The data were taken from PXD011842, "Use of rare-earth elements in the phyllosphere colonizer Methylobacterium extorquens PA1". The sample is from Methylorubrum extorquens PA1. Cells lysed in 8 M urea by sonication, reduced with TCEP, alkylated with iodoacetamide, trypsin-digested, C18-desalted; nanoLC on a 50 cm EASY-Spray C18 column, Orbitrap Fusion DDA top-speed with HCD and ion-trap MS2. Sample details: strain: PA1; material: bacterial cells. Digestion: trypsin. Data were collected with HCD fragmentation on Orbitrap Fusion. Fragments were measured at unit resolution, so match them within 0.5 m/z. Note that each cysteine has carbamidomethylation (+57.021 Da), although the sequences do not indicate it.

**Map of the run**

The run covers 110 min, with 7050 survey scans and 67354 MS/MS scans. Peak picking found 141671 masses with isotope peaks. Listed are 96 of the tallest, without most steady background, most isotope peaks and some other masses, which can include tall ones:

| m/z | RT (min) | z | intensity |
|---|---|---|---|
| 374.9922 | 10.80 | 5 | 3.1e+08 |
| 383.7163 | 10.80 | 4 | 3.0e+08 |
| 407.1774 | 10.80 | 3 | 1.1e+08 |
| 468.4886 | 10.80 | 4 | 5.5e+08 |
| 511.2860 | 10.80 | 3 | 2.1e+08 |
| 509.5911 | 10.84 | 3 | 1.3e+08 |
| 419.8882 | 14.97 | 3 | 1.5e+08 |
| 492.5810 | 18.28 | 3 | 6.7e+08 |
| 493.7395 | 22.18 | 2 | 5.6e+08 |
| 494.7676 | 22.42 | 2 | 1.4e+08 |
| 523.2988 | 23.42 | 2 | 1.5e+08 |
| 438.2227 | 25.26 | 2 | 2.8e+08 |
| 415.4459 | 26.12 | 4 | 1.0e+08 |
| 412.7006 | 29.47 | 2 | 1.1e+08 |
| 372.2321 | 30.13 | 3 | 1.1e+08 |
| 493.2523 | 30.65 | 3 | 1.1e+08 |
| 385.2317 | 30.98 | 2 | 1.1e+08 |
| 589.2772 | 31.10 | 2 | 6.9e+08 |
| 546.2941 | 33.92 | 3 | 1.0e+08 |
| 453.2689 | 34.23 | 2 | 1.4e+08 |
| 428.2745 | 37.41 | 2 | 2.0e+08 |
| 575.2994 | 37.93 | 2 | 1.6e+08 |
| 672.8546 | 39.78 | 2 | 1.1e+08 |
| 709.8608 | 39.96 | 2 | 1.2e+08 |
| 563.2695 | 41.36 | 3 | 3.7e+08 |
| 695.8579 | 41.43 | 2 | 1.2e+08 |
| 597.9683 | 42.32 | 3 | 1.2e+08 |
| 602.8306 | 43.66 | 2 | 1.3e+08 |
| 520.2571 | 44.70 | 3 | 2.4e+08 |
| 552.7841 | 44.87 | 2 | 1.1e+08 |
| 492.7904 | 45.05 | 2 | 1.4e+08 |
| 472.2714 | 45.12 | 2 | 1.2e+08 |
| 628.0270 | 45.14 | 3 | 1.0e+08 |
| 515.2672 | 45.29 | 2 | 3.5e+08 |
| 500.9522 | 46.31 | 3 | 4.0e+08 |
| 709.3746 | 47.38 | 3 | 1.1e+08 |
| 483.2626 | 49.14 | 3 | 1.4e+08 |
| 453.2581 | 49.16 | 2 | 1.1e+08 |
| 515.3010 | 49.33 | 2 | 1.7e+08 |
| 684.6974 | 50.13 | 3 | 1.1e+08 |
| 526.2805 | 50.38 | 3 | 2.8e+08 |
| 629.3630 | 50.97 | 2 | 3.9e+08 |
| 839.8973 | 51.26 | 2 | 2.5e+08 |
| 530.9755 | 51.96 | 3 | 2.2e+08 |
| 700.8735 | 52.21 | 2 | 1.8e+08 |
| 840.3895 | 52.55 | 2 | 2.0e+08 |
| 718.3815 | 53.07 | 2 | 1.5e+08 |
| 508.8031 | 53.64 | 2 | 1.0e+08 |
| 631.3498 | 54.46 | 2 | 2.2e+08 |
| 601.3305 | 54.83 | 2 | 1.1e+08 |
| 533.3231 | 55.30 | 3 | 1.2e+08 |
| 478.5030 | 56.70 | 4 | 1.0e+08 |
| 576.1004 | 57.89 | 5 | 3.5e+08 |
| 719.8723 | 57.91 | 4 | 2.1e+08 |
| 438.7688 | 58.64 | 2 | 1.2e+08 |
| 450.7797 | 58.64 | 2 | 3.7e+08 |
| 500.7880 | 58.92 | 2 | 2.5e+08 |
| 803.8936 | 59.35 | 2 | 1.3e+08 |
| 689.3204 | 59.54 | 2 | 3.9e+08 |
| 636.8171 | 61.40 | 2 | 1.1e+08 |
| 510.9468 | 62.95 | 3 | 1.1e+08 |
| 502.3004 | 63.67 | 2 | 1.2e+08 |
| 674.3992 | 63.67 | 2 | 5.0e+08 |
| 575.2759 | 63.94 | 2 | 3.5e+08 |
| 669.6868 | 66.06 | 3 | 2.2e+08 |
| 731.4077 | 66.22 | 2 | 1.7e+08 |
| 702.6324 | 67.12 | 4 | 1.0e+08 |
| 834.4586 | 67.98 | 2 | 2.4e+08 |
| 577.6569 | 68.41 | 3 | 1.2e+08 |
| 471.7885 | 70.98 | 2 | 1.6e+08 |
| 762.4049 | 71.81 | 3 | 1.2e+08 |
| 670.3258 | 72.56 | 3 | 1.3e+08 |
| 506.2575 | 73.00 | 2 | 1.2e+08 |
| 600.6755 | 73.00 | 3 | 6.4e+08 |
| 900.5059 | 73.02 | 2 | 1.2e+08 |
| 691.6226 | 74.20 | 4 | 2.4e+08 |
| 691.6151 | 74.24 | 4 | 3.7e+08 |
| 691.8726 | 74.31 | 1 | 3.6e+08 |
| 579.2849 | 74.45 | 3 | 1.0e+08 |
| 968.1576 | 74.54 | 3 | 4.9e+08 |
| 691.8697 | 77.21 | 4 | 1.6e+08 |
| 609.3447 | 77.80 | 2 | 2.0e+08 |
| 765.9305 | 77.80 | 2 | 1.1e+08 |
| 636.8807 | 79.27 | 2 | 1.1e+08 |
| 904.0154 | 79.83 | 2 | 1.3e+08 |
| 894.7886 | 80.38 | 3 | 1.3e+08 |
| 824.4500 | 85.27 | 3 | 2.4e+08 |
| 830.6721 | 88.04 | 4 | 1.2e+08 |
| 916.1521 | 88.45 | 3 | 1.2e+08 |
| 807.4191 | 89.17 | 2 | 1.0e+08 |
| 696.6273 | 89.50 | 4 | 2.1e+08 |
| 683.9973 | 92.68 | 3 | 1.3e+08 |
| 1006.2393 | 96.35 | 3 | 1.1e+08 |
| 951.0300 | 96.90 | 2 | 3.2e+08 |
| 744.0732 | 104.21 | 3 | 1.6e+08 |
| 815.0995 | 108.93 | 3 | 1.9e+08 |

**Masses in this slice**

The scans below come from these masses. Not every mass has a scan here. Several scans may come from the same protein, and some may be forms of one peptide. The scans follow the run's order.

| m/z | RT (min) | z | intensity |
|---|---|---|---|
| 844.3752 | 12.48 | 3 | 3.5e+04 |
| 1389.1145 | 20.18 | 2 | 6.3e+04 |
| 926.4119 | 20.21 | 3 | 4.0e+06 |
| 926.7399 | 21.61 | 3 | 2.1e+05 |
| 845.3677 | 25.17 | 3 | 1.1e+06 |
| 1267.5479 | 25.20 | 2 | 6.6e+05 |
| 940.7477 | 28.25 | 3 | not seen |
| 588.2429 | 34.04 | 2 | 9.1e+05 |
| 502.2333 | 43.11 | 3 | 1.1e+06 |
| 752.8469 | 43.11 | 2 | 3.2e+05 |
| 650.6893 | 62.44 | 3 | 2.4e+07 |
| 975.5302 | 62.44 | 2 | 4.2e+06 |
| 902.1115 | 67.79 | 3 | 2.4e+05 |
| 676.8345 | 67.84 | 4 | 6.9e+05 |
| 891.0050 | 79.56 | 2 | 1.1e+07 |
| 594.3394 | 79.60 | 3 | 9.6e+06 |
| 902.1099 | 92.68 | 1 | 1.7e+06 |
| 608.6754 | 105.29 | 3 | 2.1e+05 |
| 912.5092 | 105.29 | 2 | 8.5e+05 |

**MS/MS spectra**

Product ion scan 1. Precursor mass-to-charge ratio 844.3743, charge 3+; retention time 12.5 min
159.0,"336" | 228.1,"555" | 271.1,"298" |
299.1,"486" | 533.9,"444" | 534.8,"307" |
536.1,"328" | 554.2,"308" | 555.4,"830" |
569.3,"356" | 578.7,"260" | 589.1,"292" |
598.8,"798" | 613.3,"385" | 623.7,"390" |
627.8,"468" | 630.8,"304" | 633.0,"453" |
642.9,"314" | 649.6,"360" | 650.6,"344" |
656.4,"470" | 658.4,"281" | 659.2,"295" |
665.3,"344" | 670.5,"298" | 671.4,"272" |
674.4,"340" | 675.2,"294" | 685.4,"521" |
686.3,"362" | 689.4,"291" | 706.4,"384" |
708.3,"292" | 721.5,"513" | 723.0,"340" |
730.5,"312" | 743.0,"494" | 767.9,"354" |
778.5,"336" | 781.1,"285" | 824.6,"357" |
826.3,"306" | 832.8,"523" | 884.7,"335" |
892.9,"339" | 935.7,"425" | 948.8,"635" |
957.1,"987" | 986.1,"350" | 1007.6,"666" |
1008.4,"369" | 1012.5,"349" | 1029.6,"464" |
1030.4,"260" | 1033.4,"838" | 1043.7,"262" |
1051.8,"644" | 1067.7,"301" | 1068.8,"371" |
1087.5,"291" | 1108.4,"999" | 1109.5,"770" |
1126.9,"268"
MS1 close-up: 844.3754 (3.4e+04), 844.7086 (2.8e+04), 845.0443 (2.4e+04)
Identified fragments: y5 569.3, y10 1012.5, y16++ 743.0, y17++ 778.5, y19++ 892.9, y21++ 957.1, y22++ 1007.6, y24++ 1108.4, b20++ 824.6, b8-H2O 658.4, b12-NH3 1030.4, b13-NH3 1087.5, y2-H2O or b3-H2O 228.1, b8-NH3 or b16-H2O++ 659.2
Top candidate: SGTANSTGANDAGSGSSPGASGK[Carbamyl]GHEAR (very weak)

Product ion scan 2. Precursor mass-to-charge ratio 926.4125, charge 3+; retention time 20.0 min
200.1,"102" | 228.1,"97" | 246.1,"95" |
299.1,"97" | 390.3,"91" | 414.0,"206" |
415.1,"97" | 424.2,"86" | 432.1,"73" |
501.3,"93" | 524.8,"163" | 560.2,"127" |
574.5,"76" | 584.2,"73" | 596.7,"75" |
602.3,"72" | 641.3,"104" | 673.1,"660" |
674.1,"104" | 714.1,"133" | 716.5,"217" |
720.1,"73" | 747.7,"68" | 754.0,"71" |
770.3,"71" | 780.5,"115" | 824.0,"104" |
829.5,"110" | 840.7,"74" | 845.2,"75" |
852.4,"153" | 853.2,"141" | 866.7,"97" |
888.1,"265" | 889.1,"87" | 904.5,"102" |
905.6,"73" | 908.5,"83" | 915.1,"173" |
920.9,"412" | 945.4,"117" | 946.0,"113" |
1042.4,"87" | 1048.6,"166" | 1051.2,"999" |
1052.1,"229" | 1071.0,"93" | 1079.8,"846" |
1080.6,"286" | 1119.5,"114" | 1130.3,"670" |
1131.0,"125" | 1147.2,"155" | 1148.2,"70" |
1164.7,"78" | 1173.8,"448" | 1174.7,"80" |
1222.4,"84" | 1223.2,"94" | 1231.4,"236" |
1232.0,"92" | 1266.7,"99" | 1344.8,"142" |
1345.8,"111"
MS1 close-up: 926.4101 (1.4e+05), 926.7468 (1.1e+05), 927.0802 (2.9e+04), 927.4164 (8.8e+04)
Identified fragments: y3 390.3, y8++ 424.2, y9 904.5, y11 1048.6, y11++ 524.8, y12 1119.5, y12++ 560.2, y15 1344.8, y15++ 673.1, y16++ 716.5, y18++ 780.5, y19++ 824.0, y20++ 852.4, y21++ 888.1, y22++ 945.4, y24++ 1051.2, y25++ 1079.8, y25+++ 720.1, y26++ 1130.3, y26+++ 754.0, y27++ 1173.8, y28++ 1231.4, y29++ 1266.7, b3 246.1, b5 432.1, y8-H2O 829.5, y27-H2O++ 1164.7, b3-H2O 228.1, b4-H2O 299.1, b7-H2O 602.3, y9 M+1 905.6
Top candidate: SGTADSTGPNDAGSGASPGAAGSGPTSGDKSR (very strong)

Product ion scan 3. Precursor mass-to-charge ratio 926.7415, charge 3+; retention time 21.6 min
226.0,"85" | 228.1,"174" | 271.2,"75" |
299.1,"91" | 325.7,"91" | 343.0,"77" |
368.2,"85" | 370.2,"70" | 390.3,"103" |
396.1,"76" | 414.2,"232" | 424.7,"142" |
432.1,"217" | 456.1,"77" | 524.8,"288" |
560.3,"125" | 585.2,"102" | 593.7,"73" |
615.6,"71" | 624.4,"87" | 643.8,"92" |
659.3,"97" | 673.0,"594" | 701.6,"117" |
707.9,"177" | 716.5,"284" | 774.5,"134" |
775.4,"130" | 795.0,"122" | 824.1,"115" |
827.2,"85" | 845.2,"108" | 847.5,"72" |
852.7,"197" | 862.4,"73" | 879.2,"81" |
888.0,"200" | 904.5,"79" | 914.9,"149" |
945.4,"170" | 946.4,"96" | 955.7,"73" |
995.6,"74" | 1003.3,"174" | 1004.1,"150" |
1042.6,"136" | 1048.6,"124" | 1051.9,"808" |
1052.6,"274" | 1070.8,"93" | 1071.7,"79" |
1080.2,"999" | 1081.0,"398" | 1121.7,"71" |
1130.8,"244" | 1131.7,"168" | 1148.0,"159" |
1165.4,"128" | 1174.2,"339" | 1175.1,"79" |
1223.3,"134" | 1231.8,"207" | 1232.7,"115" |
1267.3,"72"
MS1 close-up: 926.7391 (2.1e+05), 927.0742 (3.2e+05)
Compared with scan 2, the neutral mass is about 0.99 Da heavier. The peaks in common include scan 2's y19++, y20++, y21++, y22++, y25++, y26++, y27++ and y28++.
Identified fragments: y3 390.3, y8 847.5, y9 904.5, y11 1048.6, y11++ 524.8, y12++ 560.3, y14++ 624.4, y15++ 673.0, y16++ 716.5, y19++ 824.1, y20++ 852.7, y21++ 888.0, y22++ 945.4, y23++ 1003.3, y24++ 1051.9, y24+++ 701.6, y25++ 1080.2, y26++ 1130.8, y27++ 1174.2, y28++ 1231.8, y29++ 1267.3, y29+++ 845.2, b5 432.1, b19++ 795.0, y24-H2O++ 1042.6, y26-H2O++ 1121.7, b3-H2O 228.1, b4-H2O 299.1, b5-H2O 414.2, b8-H2O 659.3
Top candidate: SGTADSTGPN[Deamidated]DAGSGASPGAAGSGPTSGDKSR (strong)

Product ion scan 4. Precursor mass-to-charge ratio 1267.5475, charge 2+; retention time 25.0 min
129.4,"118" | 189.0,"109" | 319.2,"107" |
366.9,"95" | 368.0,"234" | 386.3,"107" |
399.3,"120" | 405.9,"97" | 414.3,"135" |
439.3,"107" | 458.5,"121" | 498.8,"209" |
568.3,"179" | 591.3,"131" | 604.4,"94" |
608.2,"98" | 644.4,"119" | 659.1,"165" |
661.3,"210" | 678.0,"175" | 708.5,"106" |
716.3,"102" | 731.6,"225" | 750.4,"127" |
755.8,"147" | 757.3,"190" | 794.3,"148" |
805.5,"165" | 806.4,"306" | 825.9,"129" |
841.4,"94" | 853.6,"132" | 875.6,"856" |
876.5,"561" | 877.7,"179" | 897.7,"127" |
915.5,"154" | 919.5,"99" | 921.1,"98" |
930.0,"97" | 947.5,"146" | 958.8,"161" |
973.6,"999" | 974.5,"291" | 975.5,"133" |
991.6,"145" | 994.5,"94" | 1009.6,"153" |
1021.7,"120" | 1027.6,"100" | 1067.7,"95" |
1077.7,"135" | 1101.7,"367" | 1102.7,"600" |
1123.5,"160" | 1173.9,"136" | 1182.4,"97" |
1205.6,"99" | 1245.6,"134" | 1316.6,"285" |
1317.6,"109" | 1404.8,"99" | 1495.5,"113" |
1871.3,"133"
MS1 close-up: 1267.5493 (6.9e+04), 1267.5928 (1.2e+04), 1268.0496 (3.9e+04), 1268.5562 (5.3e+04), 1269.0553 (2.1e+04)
Against scan 2, the neutral mass is about 243.14 Da lighter. Moved by the same mass: that scan's y9 to 661.3 (y7 here), y11 to 805.5 (y9 here), y15 to 1101.7 (y13 here).
Identified fragments: y3 319.2, y6 604.4, y7 661.3, y9 805.5, y11 947.5, y13 1101.7, y16 1316.6, y7-NH3 644.4, b5-H2O 414.3, y16++ or b8-H2O 659.1, y16 M+1 1317.6
Top candidate: SGTADSTGPNDAGSGASPGAAGSGPTSGDK (strong)

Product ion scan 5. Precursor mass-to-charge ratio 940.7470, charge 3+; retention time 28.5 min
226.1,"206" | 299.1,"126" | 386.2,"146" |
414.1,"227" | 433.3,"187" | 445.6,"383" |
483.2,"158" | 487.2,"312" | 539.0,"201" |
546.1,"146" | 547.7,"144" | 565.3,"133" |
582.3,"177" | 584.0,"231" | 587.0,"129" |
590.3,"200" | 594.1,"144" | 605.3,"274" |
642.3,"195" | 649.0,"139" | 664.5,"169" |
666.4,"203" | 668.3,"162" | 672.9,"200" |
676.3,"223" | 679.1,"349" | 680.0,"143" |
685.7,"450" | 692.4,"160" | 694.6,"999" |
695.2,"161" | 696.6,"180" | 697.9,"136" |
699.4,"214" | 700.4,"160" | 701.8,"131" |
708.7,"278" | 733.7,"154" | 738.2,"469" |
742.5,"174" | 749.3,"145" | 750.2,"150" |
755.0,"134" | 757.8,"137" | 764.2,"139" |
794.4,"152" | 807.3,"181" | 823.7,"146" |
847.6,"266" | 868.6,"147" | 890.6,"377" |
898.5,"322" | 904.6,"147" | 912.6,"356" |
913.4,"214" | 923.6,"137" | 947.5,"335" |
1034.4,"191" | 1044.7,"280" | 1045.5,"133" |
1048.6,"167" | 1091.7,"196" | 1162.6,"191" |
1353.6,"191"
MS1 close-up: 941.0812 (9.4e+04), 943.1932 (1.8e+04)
Identified fragments: y3 433.3, y5 605.3, y6 692.4, y8 890.6, y9 947.5, y10 1034.4, y11 1091.7, y12 1162.6, y15++ 694.6, y16++ 738.2, b19++ 794.4
Top candidate: SGTADSTGPNDAGSGASPGAAGSGPTSGDK[Carbamyl]SR (weak)

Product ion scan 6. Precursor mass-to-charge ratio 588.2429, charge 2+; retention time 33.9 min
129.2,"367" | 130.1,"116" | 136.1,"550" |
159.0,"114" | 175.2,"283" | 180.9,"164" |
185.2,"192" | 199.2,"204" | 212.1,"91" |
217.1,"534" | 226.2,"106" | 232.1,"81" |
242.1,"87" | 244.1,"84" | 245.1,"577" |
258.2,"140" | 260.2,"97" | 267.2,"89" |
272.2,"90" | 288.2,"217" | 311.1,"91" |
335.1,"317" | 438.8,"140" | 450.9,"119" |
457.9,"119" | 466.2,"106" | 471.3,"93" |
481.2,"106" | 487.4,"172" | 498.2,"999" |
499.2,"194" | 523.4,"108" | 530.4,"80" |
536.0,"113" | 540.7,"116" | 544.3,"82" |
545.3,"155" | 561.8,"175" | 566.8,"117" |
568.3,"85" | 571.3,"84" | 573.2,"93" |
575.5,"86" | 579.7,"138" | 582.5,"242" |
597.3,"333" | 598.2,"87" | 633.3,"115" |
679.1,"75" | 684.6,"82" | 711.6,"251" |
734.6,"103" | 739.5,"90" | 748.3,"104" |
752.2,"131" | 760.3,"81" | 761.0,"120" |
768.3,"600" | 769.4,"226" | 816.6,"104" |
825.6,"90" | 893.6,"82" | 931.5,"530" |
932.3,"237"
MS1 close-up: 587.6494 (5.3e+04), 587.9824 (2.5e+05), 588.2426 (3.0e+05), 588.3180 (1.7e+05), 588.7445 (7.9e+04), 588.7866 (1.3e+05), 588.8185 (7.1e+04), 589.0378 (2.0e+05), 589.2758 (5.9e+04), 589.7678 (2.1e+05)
Identified fragments: y1 175.2, y2 335.1, y3 498.2, y4 597.3, y6 768.3, y7 931.5, y7++ 466.2, b2 245.1, y3-NH3 481.2, a2 217.1, imm Y 136.1, y3 M+1 499.2, y4 M+1 598.2, y6 M+1 769.4, y7 M+1 932.3
Top candidate: DEYGNVYCR (very strong)

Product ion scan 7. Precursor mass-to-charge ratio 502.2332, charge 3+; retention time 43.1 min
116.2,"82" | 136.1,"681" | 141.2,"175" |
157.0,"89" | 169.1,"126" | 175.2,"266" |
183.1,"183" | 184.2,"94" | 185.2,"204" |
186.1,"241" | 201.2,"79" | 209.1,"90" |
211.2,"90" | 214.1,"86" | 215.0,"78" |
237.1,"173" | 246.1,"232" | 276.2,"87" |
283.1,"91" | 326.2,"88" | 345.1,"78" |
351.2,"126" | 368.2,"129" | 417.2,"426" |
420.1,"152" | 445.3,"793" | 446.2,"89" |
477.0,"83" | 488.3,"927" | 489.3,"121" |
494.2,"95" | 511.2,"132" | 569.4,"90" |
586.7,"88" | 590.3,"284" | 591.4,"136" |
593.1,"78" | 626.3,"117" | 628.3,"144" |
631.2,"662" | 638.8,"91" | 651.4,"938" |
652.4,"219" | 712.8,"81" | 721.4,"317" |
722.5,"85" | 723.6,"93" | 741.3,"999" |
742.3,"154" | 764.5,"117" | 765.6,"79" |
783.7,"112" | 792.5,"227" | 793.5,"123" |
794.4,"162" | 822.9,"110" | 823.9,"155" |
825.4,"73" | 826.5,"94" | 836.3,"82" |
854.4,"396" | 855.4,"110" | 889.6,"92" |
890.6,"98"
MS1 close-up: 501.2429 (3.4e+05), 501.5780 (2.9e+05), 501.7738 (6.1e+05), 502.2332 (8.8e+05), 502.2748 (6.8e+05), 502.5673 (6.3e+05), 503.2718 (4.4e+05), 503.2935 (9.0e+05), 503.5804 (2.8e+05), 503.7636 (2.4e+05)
Identified fragments: y1 175.2, y3 417.2, y4 488.3, y5 651.4, y5++ 326.2, y6 764.5, b2 237.1, b4 351.2, b5 511.2, b6 626.3, b7 741.3, b8 854.4, b3-H2O 276.2, a2 or y3++ 209.1, imm Y 136.1, y4 M+1 489.3, y5 M+1 652.4, b7 M+1 742.3, b8 M+1 855.4
Top candidate: HVGGCDDLYALER (very strong)

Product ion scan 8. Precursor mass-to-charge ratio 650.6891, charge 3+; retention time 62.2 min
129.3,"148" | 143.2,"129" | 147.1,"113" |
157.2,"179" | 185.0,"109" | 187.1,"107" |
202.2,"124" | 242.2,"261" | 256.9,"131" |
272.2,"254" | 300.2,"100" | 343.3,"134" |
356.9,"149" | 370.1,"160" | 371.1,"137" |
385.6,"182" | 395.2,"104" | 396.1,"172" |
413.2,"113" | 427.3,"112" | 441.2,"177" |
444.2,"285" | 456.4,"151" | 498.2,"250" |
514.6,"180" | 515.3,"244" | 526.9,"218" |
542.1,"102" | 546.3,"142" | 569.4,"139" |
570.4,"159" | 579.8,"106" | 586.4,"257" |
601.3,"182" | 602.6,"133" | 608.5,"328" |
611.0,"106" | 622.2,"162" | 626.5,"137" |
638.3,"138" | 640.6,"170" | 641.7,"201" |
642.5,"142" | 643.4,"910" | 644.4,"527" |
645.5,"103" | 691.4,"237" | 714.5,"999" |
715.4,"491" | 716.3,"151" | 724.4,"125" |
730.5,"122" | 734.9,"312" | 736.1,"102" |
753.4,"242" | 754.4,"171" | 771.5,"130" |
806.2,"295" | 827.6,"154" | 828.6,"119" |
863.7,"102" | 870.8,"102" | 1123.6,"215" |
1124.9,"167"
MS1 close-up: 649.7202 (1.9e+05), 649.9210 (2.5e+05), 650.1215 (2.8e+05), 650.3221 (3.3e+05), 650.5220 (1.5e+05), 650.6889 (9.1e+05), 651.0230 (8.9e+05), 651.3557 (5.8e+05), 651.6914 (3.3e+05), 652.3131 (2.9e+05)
Identified fragments: y2 272.2, y3 343.3, y4 444.2, y5 515.3, y6 586.4, y7 643.4, y8 714.5, y9 827.6, y17++ 691.4, b5 370.1, b6 441.2, b8 569.4, b10 753.4, b15++ 526.9, b16 1123.6, a6 413.2, y8 M+1 715.4
Top candidate: AGGALAGAAIGGAGGAIAGAATAPR (very strong)

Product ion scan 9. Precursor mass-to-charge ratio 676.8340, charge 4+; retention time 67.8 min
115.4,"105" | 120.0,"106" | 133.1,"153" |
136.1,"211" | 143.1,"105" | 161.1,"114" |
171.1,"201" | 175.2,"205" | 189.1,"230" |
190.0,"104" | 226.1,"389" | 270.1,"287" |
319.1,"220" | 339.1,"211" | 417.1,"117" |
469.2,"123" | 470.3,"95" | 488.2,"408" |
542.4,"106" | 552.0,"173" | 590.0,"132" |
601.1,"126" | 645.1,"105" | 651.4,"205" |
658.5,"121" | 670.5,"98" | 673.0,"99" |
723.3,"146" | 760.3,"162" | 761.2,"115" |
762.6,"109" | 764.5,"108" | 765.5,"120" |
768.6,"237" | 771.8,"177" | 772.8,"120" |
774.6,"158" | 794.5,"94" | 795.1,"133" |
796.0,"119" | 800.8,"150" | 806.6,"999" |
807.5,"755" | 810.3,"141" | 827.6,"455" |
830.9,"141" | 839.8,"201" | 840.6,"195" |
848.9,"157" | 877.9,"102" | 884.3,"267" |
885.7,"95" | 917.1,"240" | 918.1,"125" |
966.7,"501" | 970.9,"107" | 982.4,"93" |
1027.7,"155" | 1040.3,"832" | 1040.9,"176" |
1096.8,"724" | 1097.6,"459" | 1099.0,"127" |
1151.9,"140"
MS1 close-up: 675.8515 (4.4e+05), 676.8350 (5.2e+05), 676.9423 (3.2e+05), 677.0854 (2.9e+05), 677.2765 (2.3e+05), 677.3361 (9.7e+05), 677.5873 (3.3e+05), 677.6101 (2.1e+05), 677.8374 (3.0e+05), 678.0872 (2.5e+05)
Relative to scan 7, this peptide measures about 1199.63 Da heavier. Recurring here: that scan's y1, y3, y4, y5 and y6.
Identified fragments: y1 175.2, y3 417.1, y4 488.2, y5 651.4, y6 764.5, y14++ 830.9, y16++ 917.1, y17++ 966.7, y18++ 1040.3, y19++ 1096.8, y21+++ 806.6, y22+++ 839.8, b2 189.1, b11++ 601.1, b18++ 970.9, b19++ 1027.7, b2-H2O 171.1, b3-H2O 270.1, a2 161.1, imm F 120.0, imm Y 136.1
Top candidate: TSVPQIFVGDRHVGGCDDLYALER (very strong)

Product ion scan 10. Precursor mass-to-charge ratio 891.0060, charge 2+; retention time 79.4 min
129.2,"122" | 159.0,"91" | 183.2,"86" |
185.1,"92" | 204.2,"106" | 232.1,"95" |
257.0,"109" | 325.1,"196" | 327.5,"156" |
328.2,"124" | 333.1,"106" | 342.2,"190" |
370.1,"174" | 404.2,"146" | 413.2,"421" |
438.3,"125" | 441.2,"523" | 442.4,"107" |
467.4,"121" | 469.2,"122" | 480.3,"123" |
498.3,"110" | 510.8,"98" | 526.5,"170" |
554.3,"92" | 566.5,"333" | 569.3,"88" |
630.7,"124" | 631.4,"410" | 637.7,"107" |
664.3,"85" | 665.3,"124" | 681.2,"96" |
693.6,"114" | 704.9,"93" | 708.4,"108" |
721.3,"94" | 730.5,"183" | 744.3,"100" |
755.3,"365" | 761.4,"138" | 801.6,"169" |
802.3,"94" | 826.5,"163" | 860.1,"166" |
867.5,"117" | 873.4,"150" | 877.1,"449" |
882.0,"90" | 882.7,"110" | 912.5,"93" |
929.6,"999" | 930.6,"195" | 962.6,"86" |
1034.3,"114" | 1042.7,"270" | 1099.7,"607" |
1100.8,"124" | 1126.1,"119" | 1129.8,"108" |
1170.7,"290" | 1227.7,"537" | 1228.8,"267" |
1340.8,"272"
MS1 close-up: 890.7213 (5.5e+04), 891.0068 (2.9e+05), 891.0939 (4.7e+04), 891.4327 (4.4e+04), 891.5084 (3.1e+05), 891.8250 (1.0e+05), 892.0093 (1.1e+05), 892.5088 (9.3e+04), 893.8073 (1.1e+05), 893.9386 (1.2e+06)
Identified fragments: y2 232.1, y3 333.1, y4 404.2, y7 631.4, y8 730.5, y9 801.6, y11 929.6, y12 1042.7, y13 1099.7, y14 1170.7, y15 1227.7, y16 1340.8, b2 185.1, b6 441.2, b7 554.3, b9-H2O 664.3, b13-H2O 962.6, a5 342.2, a6 413.2, a7 526.5, prec-H2O++ 882.0, b6 M+1 442.4, y11 M+1 930.6, y13 M+1 1100.8, y15 M+1 1228.8
Top candidate: ALGGAALGAGLGAAVGGLATGR (very strong)

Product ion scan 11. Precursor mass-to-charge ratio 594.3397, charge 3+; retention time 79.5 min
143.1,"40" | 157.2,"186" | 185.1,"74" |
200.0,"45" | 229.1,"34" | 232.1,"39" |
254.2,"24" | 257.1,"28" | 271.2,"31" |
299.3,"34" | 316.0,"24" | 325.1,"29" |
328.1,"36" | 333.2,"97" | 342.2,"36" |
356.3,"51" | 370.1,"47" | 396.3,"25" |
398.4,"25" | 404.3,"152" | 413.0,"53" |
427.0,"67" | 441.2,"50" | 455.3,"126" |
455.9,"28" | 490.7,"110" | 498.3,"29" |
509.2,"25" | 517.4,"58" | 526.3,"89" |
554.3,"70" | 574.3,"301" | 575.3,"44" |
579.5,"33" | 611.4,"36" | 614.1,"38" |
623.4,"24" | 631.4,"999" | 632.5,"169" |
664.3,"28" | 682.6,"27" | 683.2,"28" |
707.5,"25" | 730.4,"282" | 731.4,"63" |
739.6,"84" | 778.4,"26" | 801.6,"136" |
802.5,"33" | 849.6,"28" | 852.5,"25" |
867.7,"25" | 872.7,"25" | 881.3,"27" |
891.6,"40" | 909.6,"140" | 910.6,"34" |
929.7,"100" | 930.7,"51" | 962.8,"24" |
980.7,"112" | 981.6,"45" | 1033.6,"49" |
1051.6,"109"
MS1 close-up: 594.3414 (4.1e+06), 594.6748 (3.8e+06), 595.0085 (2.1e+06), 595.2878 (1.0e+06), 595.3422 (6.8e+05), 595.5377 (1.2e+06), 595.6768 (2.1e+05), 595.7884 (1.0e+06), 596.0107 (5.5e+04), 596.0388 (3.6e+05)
The same neutral mass as scan 10, at another charge and at about the same time. Shared peaks include that scan's b7, y2, y3, y4, y7, y8, y9 and y11.
Identified fragments: y2 232.1, y3 333.2, y4 404.3, y6 574.3, y7 631.4, y8 730.4, y9 801.6, y10 872.7, y11 929.7, b2 185.1, b4 299.3, b6 441.2, b7 554.3, b8 611.4, b9 682.6, b10 739.6, b11 852.5, b11++ 427.0, b12 909.6, b12++ 455.3, b13 980.7, b13++ 490.7, b14 1051.6, b12-H2O 891.6, a2 or y1-H2O 157.2, b14++ or a7 526.3, y6 M+1 575.3, y7 M+1 632.5, y8 M+1 731.4, y9 M+1 802.5, b12 M+1 910.6, y11 M+1 930.7, b13 M+1 981.6
Top candidate: ALGGAALGAGLGAAVGGLATGR (very strong)

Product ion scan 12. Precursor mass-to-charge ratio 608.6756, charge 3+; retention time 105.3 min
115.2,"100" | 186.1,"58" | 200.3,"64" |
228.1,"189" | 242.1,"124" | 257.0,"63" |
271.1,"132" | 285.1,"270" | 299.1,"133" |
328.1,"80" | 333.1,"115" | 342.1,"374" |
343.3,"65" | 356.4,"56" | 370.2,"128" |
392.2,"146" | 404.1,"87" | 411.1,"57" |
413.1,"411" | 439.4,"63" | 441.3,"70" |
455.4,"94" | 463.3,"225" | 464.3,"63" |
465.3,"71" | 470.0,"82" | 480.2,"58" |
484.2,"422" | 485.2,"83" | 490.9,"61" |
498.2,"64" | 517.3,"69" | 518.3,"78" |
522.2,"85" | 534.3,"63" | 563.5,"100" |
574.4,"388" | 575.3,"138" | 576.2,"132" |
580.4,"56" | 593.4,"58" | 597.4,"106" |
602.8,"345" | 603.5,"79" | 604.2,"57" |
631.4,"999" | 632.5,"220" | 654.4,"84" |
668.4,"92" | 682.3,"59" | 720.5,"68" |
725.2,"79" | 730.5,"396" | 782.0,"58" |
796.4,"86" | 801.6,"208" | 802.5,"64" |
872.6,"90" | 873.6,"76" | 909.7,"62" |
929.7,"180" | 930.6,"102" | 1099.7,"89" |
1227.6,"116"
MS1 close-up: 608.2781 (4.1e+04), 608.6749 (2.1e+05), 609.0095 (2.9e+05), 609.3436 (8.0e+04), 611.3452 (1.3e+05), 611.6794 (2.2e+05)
Against scan 10, this peptide measures about 43.01 Da heavier. Shared peaks include that scan's y3, y4, y7, y8, y9, y11, y13 and y15. Shifted by that mass: that scan's b2 to 228.1, b6 to 484.2.
Identified fragments: y3 333.1, y4 404.1, y5 517.3, y6 574.4, y7 631.4, y8 730.5, y9 801.6, y10 872.6, y11 929.7, y11++ 465.3, y12++ 522.2, y13 1099.7, y15 1227.6, b1 115.2, b2 228.1, b3 285.1, b4 342.1, b5 413.1, b6 484.2, b11-H2O++ 439.4, a3 257.0, b7 or b15++ 597.4, b17++ or b8 654.4, prec-H2O+++ 602.8, b6 M+1 485.2, y6 M+1 575.3, y7 M+1 632.5, y9 M+1 802.5, y11 M+1 930.6
Top candidate: [Carbamyl]-ALGGAALGAGLGAAVGGLATGR (strong)

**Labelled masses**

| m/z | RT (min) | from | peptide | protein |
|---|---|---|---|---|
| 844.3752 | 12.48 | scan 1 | SGTANSTGANDAGSGSSPGASGK[Carbamyl]GHEAR (only a guess) | Lipoprotein (A0A1S1P2C3), if the peptide is right |
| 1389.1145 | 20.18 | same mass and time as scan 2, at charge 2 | SGTADSTGPNDAGSGASPGAAGSGPTSGDKSR | Lipoprotein (A0A1S1P2C3) |
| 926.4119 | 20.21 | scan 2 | SGTADSTGPNDAGSGASPGAAGSGPTSGDKSR | Lipoprotein (A0A1S1P2C3) |
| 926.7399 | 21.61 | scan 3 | SGTADSTGPN[Deamidated]DAGSGASPGAAGSGPTSGDKSR | Lipoprotein (A0A1S1P2C3) |
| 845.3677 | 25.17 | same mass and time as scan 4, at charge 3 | SGTADSTGPNDAGSGASPGAAGSGPTSGDK | Lipoprotein (A0A1S1P2C3) |
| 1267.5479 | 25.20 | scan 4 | SGTADSTGPNDAGSGASPGAAGSGPTSGDK | Lipoprotein (A0A1S1P2C3) |
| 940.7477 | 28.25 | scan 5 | SGTADSTGPNDAGSGASPGAAGSGPTSGDK[Carbamyl]SR (only a guess) | Lipoprotein (A0A1S1P2C3), if the peptide is right |
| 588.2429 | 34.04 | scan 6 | DEYGNVYCR | Glycine zipper domain-containing protein (A0AAX3WHR9) |
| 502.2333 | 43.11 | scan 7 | HVGGCDDLYALER | Glutaredoxin (B7KW64) |
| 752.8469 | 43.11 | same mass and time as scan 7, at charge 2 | HVGGCDDLYALER | Glutaredoxin (B7KW64) |
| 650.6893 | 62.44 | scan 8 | AGGALAGAAIGGAGGAIAGAATAPR | Glycine zipper domain-containing protein (A0AAX3WHR9) |
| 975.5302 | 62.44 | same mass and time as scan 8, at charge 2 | AGGALAGAAIGGAGGAIAGAATAPR | Glycine zipper domain-containing protein (A0AAX3WHR9) |
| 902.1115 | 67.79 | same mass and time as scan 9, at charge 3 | TSVPQIFVGDRHVGGCDDLYALER | Glutaredoxin (B7KW64) |
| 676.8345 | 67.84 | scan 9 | TSVPQIFVGDRHVGGCDDLYALER | Glutaredoxin (B7KW64) |
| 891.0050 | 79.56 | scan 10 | ALGGAALGAGLGAAVGGLATGR | Glycine zipper domain-containing protein (A0AAX3WHR9) |
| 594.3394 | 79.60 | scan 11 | ALGGAALGAGLGAAVGGLATGR | Glycine zipper domain-containing protein (A0AAX3WHR9) |
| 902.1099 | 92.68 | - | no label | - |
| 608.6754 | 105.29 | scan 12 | [Carbamyl]-ALGGAALGAGLGAAVGGLATGR | Glycine zipper domain-containing protein (A0AAX3WHR9) |
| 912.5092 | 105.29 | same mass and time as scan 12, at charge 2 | [Carbamyl]-ALGGAALGAGLGAAVGGLATGR | Glycine zipper domain-containing protein (A0AAX3WHR9) |

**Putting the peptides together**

- Scans 2, 3 and 4: 2 peptides of Lipoprotein (BK022_19485, A0A1S1P2C3, Methylorubrum extorquens). These scans cover residues 32-63 of its 91 residues. Scans 1 and 5 may belong here too.
- Scans 6, 8, 10, 11 and 12: 3 peptides of Glycine zipper domain-containing protein (KEC54_04725, A0AAX3WHR9, Methylorubrum extorquens). These scans cover residues 27-73 and 81-89 of its 89 residues.
- Scans 7 and 9: 2 peptides of Glutaredoxin (Mchl_3601, B7KW64, Methylorubrum extorquens). These scans cover residues 52-75 of its 85 residues.